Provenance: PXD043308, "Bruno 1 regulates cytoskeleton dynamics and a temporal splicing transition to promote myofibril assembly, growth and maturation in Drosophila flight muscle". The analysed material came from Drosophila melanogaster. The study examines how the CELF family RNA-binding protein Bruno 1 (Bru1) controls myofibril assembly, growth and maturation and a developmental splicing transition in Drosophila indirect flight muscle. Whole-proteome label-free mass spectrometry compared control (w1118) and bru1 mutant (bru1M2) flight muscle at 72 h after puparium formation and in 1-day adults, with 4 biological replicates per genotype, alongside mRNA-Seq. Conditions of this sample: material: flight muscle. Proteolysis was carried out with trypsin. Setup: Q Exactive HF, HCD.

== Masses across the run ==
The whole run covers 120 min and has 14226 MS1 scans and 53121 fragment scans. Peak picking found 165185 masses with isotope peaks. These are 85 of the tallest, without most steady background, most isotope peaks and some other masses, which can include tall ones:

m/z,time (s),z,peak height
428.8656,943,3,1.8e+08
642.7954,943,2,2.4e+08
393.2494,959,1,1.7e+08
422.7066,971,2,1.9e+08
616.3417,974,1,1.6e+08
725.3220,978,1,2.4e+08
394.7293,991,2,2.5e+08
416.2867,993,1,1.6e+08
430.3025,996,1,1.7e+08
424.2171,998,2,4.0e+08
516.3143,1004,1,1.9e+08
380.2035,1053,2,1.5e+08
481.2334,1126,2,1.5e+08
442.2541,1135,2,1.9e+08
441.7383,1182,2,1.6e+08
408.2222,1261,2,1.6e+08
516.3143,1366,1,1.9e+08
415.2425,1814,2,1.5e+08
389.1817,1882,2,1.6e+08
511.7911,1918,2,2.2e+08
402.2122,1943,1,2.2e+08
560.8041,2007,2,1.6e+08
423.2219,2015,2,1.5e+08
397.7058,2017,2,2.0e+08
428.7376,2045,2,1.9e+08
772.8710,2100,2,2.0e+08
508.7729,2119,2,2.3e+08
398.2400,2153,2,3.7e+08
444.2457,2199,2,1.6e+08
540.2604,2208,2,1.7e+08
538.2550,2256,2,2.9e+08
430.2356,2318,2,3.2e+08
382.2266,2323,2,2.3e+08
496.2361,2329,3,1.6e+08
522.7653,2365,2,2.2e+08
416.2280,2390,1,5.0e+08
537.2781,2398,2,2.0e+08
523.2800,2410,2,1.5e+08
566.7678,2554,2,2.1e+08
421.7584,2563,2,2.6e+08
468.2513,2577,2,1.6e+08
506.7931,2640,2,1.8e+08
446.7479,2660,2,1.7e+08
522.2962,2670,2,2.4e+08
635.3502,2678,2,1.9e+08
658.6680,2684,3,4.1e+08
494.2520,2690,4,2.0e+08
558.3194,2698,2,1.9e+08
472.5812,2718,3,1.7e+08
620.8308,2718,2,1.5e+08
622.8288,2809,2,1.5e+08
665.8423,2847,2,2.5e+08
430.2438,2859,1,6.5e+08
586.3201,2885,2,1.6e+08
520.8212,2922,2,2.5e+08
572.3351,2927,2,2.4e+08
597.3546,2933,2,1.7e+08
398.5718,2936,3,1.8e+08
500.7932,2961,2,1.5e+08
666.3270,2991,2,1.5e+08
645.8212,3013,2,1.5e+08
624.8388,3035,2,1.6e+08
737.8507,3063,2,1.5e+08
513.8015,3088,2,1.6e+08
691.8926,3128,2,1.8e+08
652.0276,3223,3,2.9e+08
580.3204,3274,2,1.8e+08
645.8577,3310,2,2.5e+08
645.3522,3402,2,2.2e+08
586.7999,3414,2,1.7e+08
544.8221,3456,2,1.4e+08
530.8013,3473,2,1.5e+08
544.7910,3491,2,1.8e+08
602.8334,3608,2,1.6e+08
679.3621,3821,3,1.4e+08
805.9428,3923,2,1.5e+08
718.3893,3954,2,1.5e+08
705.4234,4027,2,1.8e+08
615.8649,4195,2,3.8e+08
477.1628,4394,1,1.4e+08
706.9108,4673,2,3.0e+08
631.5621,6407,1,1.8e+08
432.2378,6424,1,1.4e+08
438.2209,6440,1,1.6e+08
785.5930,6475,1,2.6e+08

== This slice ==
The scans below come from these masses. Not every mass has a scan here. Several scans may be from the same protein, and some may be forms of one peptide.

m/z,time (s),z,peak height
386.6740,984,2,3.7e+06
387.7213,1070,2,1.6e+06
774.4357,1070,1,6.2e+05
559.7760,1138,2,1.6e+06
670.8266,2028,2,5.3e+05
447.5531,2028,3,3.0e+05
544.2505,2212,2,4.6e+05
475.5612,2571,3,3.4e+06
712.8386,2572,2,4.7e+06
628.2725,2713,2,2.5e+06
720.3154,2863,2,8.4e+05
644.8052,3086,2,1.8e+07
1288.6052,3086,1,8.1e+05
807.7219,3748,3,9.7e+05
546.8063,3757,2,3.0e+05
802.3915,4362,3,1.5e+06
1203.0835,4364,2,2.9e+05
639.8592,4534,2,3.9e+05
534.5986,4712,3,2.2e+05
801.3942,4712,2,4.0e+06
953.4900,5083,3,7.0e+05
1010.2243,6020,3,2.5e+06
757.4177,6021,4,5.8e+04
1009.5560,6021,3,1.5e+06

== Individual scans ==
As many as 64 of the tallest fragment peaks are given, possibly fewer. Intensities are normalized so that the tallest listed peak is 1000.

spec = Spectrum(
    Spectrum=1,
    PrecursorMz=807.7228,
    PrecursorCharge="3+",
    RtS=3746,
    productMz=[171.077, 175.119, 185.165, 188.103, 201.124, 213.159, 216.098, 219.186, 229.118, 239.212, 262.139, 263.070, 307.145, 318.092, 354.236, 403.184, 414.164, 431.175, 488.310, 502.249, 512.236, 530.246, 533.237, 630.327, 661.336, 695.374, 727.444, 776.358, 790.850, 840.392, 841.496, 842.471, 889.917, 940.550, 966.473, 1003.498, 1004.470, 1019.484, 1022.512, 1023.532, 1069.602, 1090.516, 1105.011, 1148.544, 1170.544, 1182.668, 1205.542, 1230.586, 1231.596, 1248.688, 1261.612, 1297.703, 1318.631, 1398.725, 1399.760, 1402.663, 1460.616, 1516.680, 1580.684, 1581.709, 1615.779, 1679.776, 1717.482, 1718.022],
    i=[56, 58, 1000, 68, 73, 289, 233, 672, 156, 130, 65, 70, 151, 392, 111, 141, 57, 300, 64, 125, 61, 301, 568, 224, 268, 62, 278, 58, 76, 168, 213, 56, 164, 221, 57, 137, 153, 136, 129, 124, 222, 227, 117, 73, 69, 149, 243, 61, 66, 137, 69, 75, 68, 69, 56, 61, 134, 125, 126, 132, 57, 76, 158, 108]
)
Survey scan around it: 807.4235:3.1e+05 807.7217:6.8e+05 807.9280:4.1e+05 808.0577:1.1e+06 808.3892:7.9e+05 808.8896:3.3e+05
Top hit: LVSDDLVVDM[Oxidation]IDSNLDKPEC[Carbamidomethyl]K (99%)
Source protein: Adenylate kinase 2 (Ak2, Q9U915)
Matched peaks: 185.165 = a2; 201.124 = internal DL-28; 213.159 = b2; 229.118 = internal DL; 263.070 = internal DM[Oxidation]; 307.145 = y2; 318.092 = internal SDD; 431.175 = internal SDDL; 502.249 = y8(2+); 512.236 = b5-18; 530.246 = b5; 533.237 = y4; 661.336 = y5; 776.358 = y6; 790.850 = y13(2+); 840.392 = y14(2+); 889.917 = y15(2+); 1003.498 = y8; 1090.516 = y9; 1105.011 = y19(2+); 1205.542 = y10; 1318.631 = y11; 1580.684 = y13; 1679.776 = y14

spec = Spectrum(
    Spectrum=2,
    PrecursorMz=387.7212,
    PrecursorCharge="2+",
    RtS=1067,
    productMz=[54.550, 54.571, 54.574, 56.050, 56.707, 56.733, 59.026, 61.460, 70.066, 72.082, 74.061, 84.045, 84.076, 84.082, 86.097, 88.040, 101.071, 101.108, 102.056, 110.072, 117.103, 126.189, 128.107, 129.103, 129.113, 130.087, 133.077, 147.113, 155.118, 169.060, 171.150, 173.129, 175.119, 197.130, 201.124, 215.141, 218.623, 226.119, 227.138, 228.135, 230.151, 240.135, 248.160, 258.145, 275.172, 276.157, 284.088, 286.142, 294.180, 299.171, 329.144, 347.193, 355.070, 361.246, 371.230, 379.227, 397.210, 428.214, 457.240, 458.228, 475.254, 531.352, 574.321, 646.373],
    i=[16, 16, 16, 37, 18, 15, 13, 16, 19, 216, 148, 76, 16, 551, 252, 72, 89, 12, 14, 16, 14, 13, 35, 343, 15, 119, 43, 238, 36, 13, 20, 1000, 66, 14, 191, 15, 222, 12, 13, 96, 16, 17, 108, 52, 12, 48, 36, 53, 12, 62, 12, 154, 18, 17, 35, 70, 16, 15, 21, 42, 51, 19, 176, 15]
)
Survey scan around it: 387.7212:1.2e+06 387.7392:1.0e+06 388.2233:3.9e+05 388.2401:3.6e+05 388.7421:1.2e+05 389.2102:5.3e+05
Top hit: TVVQAEK (99%)
Source protein: Adenylate kinase 2 (Ak2, Q9U915)
Matched peaks: 72.082 = immonium V; 74.061 = a1; 84.045 = immonium E-18; 84.082 = immonium K-17; 101.071 = immonium Q; 101.108 = immonium K; 102.056 = immonium E; 129.103 = y1-18; 130.087 = y1-17; 147.113 = y1; 173.129 = a2; 201.124 = b2; 228.135 = internal VQ; 258.145 = y2-18; 276.157 = y2; 299.171 = internal VQA; 329.144 = internal QAE; 347.193 = y3; 428.214 = internal VQAE; 457.240 = y4-18; 458.228 = y4-17; 475.254 = y4; 574.321 = y5

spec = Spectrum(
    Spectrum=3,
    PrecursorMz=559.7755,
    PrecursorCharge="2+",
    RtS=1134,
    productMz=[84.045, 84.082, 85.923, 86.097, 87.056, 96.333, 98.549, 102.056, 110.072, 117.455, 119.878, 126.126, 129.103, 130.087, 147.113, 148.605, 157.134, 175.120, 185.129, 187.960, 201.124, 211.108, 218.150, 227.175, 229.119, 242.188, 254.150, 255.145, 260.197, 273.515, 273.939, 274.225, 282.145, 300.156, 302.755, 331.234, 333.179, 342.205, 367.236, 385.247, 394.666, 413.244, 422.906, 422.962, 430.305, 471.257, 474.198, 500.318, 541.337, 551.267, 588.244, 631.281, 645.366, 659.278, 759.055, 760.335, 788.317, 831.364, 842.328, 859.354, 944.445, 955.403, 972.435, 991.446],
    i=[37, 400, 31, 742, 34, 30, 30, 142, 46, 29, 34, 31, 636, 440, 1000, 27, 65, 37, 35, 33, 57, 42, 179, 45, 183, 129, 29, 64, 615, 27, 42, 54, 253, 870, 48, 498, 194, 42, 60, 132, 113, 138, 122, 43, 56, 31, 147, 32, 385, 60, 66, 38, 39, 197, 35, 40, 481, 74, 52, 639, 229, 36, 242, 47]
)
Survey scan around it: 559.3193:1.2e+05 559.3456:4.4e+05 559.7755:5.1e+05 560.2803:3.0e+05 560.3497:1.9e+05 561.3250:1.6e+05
Top hit: RSDDNAEALK (99%)
Source protein: Adenylate kinase 2 (Ak2, Q9U915)
Matched peaks: 84.045 = immonium E-18; 84.082 = immonium K-17; 86.097 = immonium L/I; 87.056 = immonium N; 102.056 = immonium E; 129.103 = y1-18; 130.087 = y1-17; 147.113 = y1; 157.134 = internal AL-28; 185.129 = internal AL; 242.188 = y2-18; 260.197 = y2; 331.234 = y3; 394.666 = b7(2+); 474.198 = b4; 551.267 = parent-17(2+); 588.244 = b5; 631.281 = a6; 645.366 = y6; 659.278 = b6; 788.317 = b7; 831.364 = a8; 842.328 = b8-17; 859.354 = b8; 944.445 = y9-18; 955.403 = b9-17; 972.435 = b9

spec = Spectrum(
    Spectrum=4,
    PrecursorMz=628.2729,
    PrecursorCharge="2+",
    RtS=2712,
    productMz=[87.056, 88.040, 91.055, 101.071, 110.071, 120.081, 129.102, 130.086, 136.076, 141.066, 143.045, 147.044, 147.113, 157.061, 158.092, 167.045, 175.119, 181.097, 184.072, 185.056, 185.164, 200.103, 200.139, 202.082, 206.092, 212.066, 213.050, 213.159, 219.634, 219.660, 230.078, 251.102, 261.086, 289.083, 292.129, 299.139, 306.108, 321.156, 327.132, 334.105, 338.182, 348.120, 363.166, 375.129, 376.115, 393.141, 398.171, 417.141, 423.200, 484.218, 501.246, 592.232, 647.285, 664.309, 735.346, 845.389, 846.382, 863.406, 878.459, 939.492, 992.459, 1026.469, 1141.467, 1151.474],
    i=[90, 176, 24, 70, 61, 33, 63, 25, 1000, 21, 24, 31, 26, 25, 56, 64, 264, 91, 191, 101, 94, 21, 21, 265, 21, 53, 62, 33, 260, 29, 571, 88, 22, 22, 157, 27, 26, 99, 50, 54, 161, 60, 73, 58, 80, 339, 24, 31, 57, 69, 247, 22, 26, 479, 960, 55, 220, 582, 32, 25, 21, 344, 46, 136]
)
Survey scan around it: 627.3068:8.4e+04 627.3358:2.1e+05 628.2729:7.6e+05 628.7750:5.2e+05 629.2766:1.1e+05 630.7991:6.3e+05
Top hit: NDYQAYYYR (99%)
Source protein: NADH dehydrogenase [ubiquinone] 1 beta subcomplex subunit 5, mitochondrial (ND-SGDH, Q9VTU2)
Matched peaks: 87.056 = a1; 88.040 = immonium D; 101.071 = immonium Q; 136.076 = immonium Y; 158.092 = y1-17; 175.119 = y1; 200.103 = internal QA; 202.082 = a2; 212.066 = b2-18; 213.050 = b2-17; 230.078 = b2; 292.129 = internal YQ; 299.139 = internal YY-28; 321.156 = y2-17; 327.132 = internal YY; 338.182 = y2; 363.166 = internal YQA; 375.129 = b3-18; 376.115 = b3-17; 393.141 = b3; 398.171 = internal AYY; 484.218 = y3-17; 501.246 = y3; 592.232 = b5; 647.285 = y4-17; 664.309 = y4; 735.346 = y5; 846.382 = y6-17; 863.406 = y6; 1026.469 = y7

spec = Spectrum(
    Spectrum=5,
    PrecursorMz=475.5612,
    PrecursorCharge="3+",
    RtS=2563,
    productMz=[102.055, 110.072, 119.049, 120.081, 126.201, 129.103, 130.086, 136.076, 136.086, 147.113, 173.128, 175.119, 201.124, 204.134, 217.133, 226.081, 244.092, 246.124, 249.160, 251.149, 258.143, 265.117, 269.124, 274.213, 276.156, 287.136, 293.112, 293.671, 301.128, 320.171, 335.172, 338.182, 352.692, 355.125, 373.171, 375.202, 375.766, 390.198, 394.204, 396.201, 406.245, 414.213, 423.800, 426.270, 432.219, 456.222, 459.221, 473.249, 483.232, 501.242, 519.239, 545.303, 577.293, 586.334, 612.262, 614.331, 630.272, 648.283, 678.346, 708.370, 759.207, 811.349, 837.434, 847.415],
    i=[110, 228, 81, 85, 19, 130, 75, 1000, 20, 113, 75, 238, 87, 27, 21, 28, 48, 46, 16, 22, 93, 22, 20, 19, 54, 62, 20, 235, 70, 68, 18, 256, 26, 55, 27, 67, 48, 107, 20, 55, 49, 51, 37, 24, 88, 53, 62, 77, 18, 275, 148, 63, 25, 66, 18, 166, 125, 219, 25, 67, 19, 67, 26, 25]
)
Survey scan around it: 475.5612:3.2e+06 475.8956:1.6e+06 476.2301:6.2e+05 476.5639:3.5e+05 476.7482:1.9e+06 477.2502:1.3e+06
Top hit: SLHYLYEENEK (99%)
Source protein: NADH dehydrogenase [ubiquinone] 1 beta subcomplex subunit 5, mitochondrial (ND-SGDH, Q9VTU2)
Matched peaks: 102.055 = immonium E; 110.072 = immonium H; 129.103 = y1-18; 130.086 = y1-17; 136.076 = immonium Y; 147.113 = y1; 173.128 = a2; 201.124 = b2; 226.081 = internal EN-18; 244.092 = internal EN; 251.149 = internal LH; 258.143 = y2-18; 265.117 = internal YE-28; 276.156 = y2; 293.112 = internal YE; 301.128 = internal HY; 320.171 = b3-18; 338.182 = b3; 373.171 = y3-17; 390.198 = y3; 414.213 = internal LHY; 473.249 = a4; 483.232 = b4-18; 501.242 = b4; 519.239 = y4; 586.334 = a5; 614.331 = b5; 630.272 = y5-18; 648.283 = y5; 811.349 = y6

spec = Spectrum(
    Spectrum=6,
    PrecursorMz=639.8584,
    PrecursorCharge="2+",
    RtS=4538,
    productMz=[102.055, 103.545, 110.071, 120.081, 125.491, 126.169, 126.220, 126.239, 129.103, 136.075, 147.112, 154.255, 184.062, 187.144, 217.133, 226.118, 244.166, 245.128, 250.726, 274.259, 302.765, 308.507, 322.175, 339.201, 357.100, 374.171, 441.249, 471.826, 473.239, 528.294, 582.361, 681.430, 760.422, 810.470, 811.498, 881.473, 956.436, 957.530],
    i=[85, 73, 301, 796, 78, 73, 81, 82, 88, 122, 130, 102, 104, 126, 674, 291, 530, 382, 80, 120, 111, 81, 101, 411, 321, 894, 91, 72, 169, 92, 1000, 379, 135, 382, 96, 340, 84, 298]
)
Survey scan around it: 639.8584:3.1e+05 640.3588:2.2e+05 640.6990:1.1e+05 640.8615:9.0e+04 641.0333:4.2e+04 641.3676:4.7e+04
Top hit: [Gln->pyro-Glu]-QLPFEVPQLPK (99%)
Source protein: MICOS complex subunit MIC13 homolog QIL1 (QIL1, Q9VVH3)
Matched peaks: 102.055 = immonium E; 120.081 = immonium F; 129.103 = y1-18; 147.112 = y1; 244.166 = y2; 322.175 = b3; 339.201 = internal PQL; 374.171 = internal PFE; 473.239 = internal PFEV; 582.361 = y5; 681.430 = y6; 810.470 = y7; 957.530 = y8

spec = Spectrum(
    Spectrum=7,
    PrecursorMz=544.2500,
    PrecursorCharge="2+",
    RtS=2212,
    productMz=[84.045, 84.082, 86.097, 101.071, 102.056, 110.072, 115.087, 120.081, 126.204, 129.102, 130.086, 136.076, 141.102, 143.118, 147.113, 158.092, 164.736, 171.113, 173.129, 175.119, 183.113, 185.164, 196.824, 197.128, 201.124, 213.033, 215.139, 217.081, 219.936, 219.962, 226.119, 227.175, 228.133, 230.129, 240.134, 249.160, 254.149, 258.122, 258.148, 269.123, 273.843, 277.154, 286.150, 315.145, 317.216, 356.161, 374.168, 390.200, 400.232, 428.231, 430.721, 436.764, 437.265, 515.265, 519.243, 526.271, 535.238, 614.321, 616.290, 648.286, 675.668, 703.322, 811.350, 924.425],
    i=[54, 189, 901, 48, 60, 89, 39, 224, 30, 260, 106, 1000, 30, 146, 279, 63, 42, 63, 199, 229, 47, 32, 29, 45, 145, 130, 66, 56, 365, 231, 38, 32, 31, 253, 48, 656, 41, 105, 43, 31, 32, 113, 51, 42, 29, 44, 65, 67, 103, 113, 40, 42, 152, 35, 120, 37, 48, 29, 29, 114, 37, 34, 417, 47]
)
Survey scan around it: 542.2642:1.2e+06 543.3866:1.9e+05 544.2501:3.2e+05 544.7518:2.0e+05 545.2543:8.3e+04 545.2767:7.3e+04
Relative to scan 5, this peptide measures about 337.18 Da lighter. The peaks in common include that scan's y1, y3, y4, y5 and y6. Shifted by that mass: scan 5's b5 to 277.154 (b2 here).
Top hit: YLYEENEK (99%)
Source protein: NADH dehydrogenase [ubiquinone] 1 beta subcomplex subunit 5, mitochondrial (ND-SGDH, Q9VTU2)
Matched peaks: 84.045 = immonium E-18; 84.082 = immonium K-17; 86.097 = immonium L/I; 102.056 = immonium E; 129.102 = y1-18; 130.086 = y1-17; 136.076 = immonium Y; 147.113 = y1; 249.160 = a2; 258.148 = y2-18; 277.154 = b2; 390.200 = y3; 519.243 = y4; 535.238 = internal LYEE; 648.286 = y5; 811.350 = y6; 924.425 = y7

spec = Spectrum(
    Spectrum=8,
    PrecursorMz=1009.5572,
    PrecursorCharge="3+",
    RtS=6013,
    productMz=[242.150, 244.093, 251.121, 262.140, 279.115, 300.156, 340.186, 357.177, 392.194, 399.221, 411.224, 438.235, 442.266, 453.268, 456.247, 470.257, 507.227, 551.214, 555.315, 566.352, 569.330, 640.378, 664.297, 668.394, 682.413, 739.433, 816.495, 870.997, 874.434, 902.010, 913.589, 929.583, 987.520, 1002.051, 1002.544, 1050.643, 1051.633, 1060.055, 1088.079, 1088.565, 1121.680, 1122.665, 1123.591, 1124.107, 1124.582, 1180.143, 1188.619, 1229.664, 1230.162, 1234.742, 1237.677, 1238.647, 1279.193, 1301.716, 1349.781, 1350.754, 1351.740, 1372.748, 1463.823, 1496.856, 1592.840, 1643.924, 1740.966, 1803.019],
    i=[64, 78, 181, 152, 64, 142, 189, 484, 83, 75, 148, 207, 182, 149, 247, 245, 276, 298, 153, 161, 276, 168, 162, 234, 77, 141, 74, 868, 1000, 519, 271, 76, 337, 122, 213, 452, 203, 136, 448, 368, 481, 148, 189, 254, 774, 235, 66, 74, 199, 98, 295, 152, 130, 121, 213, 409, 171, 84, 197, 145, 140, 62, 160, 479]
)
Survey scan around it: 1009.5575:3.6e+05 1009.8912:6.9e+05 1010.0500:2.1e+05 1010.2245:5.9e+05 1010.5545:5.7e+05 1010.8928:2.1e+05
Top hit: GLADIVVLAGDAEPIEILLHLPLLC[Carbamidomethyl]EDK (99%)
Source protein: NHP2-like protein 1 homolog (hoip, Q9U3Z7)
Matched peaks: 242.150 = b3; 244.093 = internal AGD; 262.140 = y2; 300.156 = internal LAD; 340.186 = internal EPI; 357.177 = b4; 399.221 = internal ADIV; 411.224 = internal AEPI; 442.266 = a5; 453.268 = internal PIEI; 470.257 = b5; 551.214 = y4; 566.352 = internal PIEIL; 569.330 = b6; 664.297 = y5; 668.394 = b7; 874.434 = y7; 902.010 = y15(2+); 987.520 = y8; 1002.051 = y17(2+); 1002.544 = y17(2+) iso1; 1088.079 = y19(2+); 1123.591 = y20(2+); 1124.582 = y9; 1180.143 = y21(2+); 1229.664 = y22(2+); 1230.162 = y22(2+) iso1; 1237.677 = y10; 1279.193 = y23(2+); 1350.754 = y11; 1463.823 = y12; 1803.019 = y15
Likely interfering peptide: MFPFFDIAHSLLAALAVR (2+, m/z 1010.05): 279.115 = b2; 913.589 = y9; 1050.643 = y10; 1121.680 = y11; 1496.856 = y14; 1643.924 = y15

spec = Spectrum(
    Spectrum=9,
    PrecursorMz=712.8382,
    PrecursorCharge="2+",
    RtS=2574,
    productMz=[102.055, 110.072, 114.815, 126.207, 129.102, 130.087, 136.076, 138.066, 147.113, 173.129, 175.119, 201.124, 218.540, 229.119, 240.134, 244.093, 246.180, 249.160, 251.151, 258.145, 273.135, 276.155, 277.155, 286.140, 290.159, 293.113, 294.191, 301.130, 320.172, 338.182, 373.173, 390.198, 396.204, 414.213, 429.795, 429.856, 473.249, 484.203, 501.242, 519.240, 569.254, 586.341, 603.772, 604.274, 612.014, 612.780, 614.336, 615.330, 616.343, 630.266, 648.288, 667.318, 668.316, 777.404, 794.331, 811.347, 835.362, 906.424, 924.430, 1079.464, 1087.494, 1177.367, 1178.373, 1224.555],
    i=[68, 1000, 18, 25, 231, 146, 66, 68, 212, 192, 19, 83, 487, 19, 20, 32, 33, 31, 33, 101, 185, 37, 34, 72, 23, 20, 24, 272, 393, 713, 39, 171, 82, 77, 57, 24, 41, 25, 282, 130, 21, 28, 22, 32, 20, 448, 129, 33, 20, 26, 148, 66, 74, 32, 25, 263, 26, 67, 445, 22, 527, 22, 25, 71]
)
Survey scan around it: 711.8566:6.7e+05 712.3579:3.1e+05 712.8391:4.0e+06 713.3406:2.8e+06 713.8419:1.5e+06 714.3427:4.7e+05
Same neutral mass as scan 5, at another charge and at about the same time. Recurring here: that scan's b4, b5, y1, y2, y3, y4, y5 and y6.
Top hit: SLHYLYEENEK (99%)
Source protein: NADH dehydrogenase [ubiquinone] 1 beta subcomplex subunit 5, mitochondrial (ND-SGDH, Q9VTU2)
Matched peaks: 102.055 = immonium E; 110.072 = immonium H; 129.102 = y1-18; 130.087 = y1-17; 136.076 = immonium Y; 147.113 = y1; 173.129 = a2; 201.124 = b2; 244.093 = internal EN; 249.160 = internal YL-28; 251.151 = internal LH; 258.145 = y2-18; 273.135 = internal HY-28; 276.155 = y2; 277.155 = internal YL; 293.113 = internal YE; 301.130 = internal HY; 320.172 = b3-18; 338.182 = b3; 373.173 = y3-17; 390.198 = y3; 414.213 = internal LHY; 473.249 = a4; 501.242 = b4; 519.240 = y4; 603.772 = y9-18(2+); 604.274 = y9-18(2+) iso1; 612.780 = y9(2+); 614.336 = b5; 648.288 = y5; 811.347 = y6; 924.430 = y7; 1087.494 = y8; 1224.555 = y9

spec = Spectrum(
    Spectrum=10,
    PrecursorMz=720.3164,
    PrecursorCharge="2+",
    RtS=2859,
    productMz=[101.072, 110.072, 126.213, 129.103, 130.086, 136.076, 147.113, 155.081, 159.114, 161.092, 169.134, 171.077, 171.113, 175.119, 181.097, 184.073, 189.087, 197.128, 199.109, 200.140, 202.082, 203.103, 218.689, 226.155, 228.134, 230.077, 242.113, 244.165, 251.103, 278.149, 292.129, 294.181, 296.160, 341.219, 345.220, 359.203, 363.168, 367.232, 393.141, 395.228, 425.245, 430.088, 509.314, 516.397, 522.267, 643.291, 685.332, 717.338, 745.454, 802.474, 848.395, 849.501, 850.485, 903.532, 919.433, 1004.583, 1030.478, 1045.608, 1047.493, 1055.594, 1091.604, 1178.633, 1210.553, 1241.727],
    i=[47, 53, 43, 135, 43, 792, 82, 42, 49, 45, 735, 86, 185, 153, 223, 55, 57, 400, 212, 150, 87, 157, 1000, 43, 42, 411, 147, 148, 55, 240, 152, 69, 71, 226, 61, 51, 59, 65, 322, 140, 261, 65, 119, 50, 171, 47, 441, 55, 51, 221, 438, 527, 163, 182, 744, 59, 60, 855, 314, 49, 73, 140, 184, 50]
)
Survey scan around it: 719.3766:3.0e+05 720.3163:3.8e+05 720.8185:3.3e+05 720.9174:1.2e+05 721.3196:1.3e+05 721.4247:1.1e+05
Relative to scan 4, this peptide measures about 184.09 Da heavier. The peaks in common include that scan's b2 and b3. Moved by the same mass: that scan's y1 to 359.203 (y3 here), y2 to 522.267 (y4 here), y3 to 685.332 (y5 here), y4 to 848.395 (y6 here), y5 to 919.433 (y7 here).
Top hit: NDYQAYYYRPS (99%)
Source protein: NADH dehydrogenase [ubiquinone] 1 beta subcomplex subunit 5, mitochondrial (ND-SGDH, Q9VTU2)
Matched peaks: 101.072 = immonium Q; 136.076 = immonium Y; 202.082 = a2; 203.103 = y2; 230.077 = b2; 359.203 = y3; 363.168 = internal YQA; 393.141 = b3; 522.267 = y4; 685.332 = y5; 848.395 = y6; 919.433 = y7; 1047.493 = y8; 1210.553 = y9

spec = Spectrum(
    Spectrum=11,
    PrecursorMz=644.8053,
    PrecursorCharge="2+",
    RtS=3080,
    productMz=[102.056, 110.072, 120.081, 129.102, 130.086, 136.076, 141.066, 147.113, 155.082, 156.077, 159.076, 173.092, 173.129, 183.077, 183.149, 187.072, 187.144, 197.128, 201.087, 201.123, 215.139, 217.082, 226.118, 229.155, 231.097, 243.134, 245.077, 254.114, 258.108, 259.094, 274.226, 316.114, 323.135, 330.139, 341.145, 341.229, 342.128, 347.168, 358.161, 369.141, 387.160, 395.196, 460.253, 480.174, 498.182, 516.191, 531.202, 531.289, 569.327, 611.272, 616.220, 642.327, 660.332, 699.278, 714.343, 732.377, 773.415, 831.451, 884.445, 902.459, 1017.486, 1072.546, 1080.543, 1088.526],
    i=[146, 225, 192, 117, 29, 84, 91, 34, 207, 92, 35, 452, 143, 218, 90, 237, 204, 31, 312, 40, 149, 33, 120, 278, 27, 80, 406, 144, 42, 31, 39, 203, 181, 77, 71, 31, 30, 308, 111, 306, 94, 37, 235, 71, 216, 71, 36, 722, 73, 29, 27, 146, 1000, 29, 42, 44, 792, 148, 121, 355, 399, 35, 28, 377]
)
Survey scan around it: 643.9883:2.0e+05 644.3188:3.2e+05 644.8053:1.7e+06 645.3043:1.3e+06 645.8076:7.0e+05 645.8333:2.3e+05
Top hit: EAADELEALRGD (99%)
Source protein: NADH dehydrogenase [ubiquinone] 1 beta subcomplex subunit 5, mitochondrial (ND-SGDH, Q9VTU2)
Matched peaks: 102.056 = a1; 159.076 = internal AD-28; 173.092 = a2; 183.077 = b2-18; 187.072 = internal AD; 201.087 = b2; 215.139 = internal EL-28; 217.082 = internal DE-28; 243.134 = internal EL; 245.077 = internal DE; 254.114 = b3-18; 258.108 = internal AAD; 316.114 = internal ADE; 330.139 = y3-17; 341.229 = internal ALR; 347.168 = y3; 358.161 = internal DEL; 369.141 = b4-18; 460.253 = y4; 498.182 = b5-18; 516.191 = b5; 531.289 = y5; 611.272 = b6-18; 642.327 = y6-18; 660.332 = y6; 773.415 = y7; 884.445 = y8-18; 902.459 = y8; 1017.486 = y9; 1080.543 = b10-18; 1088.526 = y10

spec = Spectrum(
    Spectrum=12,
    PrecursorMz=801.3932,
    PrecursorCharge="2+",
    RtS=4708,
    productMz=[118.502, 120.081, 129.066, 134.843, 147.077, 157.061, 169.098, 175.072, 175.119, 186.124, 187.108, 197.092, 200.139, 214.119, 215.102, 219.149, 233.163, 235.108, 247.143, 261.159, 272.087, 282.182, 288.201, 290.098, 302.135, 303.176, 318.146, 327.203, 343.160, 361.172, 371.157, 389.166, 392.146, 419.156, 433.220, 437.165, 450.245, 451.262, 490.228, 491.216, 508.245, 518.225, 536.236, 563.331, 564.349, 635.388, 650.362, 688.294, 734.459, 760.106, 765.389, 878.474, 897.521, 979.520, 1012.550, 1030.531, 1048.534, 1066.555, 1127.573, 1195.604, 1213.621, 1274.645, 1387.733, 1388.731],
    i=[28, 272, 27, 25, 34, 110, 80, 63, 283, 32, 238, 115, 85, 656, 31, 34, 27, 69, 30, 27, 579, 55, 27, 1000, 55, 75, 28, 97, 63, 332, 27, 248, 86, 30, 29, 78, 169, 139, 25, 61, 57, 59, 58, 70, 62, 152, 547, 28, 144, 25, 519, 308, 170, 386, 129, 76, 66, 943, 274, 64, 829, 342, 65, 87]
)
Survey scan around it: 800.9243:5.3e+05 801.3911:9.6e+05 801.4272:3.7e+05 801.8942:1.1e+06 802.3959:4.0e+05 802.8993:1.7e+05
Top hit: SSDVFSTIDSIFQR (99%)
Source protein: Adenylate kinase 2 (Ak2, Q9U915)
Matched peaks: 120.081 = immonium F; 147.077 = a2; 157.061 = b2-18; 175.072 = b2; 175.119 = y1; 187.108 = internal DV-28; 215.102 = internal DV; 219.149 = internal VF-28; 233.163 = internal IF-28; 235.108 = internal FS; 247.143 = internal VF; 261.159 = internal IF; 272.087 = b3-18; 290.098 = b3; 302.135 = internal SDV; 303.176 = y2; 361.172 = a4; 371.157 = b4-18; 389.166 = b4; 433.220 = y3-17; 450.245 = y3; 518.225 = b5-18; 536.236 = b5; 563.331 = y4; 650.362 = y5; 765.389 = y6; 878.474 = y7; 979.520 = y8; 1048.534 = y9-18; 1066.555 = y9; 1195.604 = y10-18; 1213.621 = y10
Likely interfering peptide: VNIFDDYVAIYIR (2+, m/z 800.92): 214.119 = b2; 288.201 = y2; 327.203 = b3; 564.349 = y4; 635.388 = y5; 734.459 = y6; 897.521 = y7; 1012.550 = y8; 1127.573 = y9; 1274.645 = y10; 1387.733 = y11

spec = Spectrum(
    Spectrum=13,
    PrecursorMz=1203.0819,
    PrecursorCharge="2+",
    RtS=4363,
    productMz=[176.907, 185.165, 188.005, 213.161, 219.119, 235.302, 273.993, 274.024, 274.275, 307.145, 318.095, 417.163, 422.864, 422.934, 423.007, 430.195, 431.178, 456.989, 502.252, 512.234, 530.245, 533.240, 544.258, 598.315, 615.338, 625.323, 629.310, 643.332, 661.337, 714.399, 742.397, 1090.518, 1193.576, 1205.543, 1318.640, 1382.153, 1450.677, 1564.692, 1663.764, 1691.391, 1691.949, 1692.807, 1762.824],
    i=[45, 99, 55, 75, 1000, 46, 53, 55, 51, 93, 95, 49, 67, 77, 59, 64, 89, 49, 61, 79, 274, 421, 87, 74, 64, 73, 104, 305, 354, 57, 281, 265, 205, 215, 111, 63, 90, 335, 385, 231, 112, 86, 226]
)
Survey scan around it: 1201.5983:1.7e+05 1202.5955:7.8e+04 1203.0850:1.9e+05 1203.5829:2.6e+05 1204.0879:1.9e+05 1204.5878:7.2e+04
Relative to scan 1, the neutral mass is about 16.00 Da lighter. The peaks in common include that scan's b2, b5, y2, y4, y5, y9, y10 and y11. Moved by the same mass: scan 1's y13 to 1564.692, y14 to 1663.764.
Top hit: LVSDDLVVDMIDSNLDKPEC[Carbamidomethyl]K (99%)
Source protein: Adenylate kinase 2 (Ak2, Q9U915)
Matched peaks: 185.165 = a2; 213.161 = b2; 307.145 = y2; 318.095 = internal SDD; 417.163 = internal VSDD; 430.195 = internal IDSN; 431.178 = internal SDDL; 502.252 = a5; 512.234 = b5-18; 530.245 = b5; 533.240 = y4; 615.338 = a6; 625.323 = b6-18; 643.332 = b6; 661.337 = y5; 714.399 = a7; 742.397 = b7; 1090.518 = y9; 1205.543 = y10; 1318.640 = y11; 1564.692 = y13; 1663.764 = y14; 1762.824 = y15

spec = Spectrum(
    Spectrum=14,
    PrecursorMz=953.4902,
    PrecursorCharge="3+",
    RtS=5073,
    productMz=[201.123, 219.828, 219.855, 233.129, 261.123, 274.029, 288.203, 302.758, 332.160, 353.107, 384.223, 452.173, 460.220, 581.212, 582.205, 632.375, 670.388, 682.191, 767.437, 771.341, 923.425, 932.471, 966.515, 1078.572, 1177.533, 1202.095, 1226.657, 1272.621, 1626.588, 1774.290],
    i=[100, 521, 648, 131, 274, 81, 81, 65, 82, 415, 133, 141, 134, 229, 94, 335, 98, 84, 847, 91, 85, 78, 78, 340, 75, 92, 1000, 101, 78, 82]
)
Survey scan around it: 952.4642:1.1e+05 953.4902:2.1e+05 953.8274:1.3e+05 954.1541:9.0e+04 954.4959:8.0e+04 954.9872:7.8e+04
Top hit: no reliable match

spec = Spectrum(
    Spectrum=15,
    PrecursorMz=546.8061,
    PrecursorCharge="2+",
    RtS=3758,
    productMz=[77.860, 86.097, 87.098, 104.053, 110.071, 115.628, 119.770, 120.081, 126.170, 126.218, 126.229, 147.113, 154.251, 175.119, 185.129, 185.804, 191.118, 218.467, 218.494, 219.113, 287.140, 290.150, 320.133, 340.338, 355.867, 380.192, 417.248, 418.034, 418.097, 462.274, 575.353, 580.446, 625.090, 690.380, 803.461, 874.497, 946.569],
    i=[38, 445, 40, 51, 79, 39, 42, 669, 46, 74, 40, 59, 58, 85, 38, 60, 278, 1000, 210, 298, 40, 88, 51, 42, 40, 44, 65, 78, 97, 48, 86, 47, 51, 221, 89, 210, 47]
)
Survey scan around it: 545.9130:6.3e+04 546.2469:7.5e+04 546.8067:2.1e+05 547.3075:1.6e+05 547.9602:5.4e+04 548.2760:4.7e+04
Top hit: FAALDLSSLR (99%)
Source protein: WW domain-containing oxidoreductase (Wwox, Q9VLU5)
Matched peaks: 86.097 = immonium L/I; 120.081 = immonium F; 175.119 = y1; 185.129 = internal AL; 191.118 = a2; 219.113 = b2; 290.150 = b3; 462.274 = y4; 575.353 = y5; 690.380 = y6; 803.461 = y7; 874.497 = y8

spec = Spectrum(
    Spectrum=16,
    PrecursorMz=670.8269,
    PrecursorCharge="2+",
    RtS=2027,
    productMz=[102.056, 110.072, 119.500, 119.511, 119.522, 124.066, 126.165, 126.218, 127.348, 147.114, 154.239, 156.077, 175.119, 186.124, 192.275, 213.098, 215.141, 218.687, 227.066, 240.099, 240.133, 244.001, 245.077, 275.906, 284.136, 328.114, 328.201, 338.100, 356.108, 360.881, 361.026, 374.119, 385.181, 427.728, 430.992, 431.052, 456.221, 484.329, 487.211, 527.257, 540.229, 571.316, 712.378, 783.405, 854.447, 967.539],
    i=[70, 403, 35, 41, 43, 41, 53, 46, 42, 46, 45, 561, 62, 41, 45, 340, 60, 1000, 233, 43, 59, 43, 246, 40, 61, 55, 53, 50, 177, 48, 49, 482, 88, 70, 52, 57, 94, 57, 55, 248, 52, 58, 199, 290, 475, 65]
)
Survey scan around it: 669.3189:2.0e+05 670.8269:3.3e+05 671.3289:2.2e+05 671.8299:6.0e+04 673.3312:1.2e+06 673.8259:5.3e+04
Top hit: EDEIAAK[Carbamidomethyl]AATAGH (90%)
Source protein: Large ribosomal subunit protein eL19 (RpL19, P36241)
Matched peaks: 102.056 = a1; 110.072 = immonium H; 156.077 = y1; 213.098 = y2; 227.066 = b2-18; 245.077 = b2; 284.136 = y3; 328.201 = internal AAK[Carbamidomethyl]; 356.108 = b3-18; 374.119 = b3; 385.181 = y4; 427.728 = y9(2+); 456.221 = y5; 527.257 = y6; 540.229 = b5-18; 712.378 = y7; 783.405 = y8; 854.447 = y9; 967.539 = y10

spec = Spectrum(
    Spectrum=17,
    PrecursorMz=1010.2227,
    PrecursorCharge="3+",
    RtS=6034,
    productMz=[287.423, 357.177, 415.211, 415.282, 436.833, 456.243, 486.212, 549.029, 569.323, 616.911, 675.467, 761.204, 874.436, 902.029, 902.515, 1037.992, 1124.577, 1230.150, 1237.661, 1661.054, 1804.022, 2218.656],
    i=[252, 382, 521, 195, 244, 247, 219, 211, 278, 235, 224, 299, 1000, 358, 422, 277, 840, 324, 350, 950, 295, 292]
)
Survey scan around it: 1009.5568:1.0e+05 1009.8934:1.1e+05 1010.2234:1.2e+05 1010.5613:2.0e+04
Top hit: GLADIVVLAGDAEPIEILLHLPLLC[Carbamidomethyl]EDK as its M+2 isotope (60%)
Source protein: NHP2-like protein 1 homolog (hoip, Q9U3Z7), if the peptide is right
Matched peaks: 357.177 = b4; 874.436 = y7; 1124.577 = y9; 1237.661 = y10

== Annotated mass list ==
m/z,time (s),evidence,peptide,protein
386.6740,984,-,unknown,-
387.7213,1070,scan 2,TVVQAEK,Ak2
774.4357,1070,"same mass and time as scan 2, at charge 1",TVVQAEK,Ak2
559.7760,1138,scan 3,RSDDNAEALK,Ak2
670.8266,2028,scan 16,EDEIAAK[Carbamidomethyl]AATAGH,RpL19
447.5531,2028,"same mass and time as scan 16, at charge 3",EDEIAAK[Carbamidomethyl]AATAGH,RpL19
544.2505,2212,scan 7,YLYEENEK,ND-SGDH
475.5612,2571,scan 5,SLHYLYEENEK,ND-SGDH
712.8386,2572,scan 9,SLHYLYEENEK,ND-SGDH
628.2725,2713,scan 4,NDYQAYYYR,ND-SGDH
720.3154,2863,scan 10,NDYQAYYYRPS,ND-SGDH
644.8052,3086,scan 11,EAADELEALRGD,ND-SGDH
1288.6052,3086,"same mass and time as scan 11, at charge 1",EAADELEALRGD,ND-SGDH
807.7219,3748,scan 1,LVSDDLVVDM[Oxidation]IDSNLDKPEC[Carbamidomethyl]K,Ak2
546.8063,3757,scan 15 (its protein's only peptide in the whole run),FAALDLSSLR,Wwox (rests on one peptide)
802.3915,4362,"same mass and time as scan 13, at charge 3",LVSDDLVVDMIDSNLDKPEC[Carbamidomethyl]K,Ak2
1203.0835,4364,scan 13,LVSDDLVVDMIDSNLDKPEC[Carbamidomethyl]K,Ak2
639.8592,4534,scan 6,[Gln->pyro-Glu]-QLPFEVPQLPK,QIL1
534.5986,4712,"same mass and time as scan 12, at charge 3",SSDVFSTIDSIFQR,Ak2
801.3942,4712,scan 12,SSDVFSTIDSIFQR,Ak2
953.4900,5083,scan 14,unknown,-
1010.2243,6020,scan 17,GLADIVVLAGDAEPIEILLHLPLLC[Carbamidomethyl]EDK as its M+2 isotope (uncertain),"hoip, if the peptide is right"
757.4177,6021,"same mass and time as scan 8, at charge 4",GLADIVVLAGDAEPIEILLHLPLLC[Carbamidomethyl]EDK,hoip
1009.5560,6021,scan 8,GLADIVVLAGDAEPIEILLHLPLLC[Carbamidomethyl]EDK,hoip

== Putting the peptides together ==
- Scans 1, 2, 3, 12 and 13: 4 peptides of Adenylate kinase 2 (Ak2, Q9U915). These scans cover residues 76-96, 107-113, 178-187 and 219-232 of its 240 residues.
- Scans 4, 5, 7, 9, 10 and 11: 5 peptides of NADH dehydrogenase [ubiquinone] 1 beta subcomplex subunit 5, mitochondrial (ND-SGDH, Q9VTU2). These scans cover residues 127-137, 155-165 and 175-186 of its 186 residues.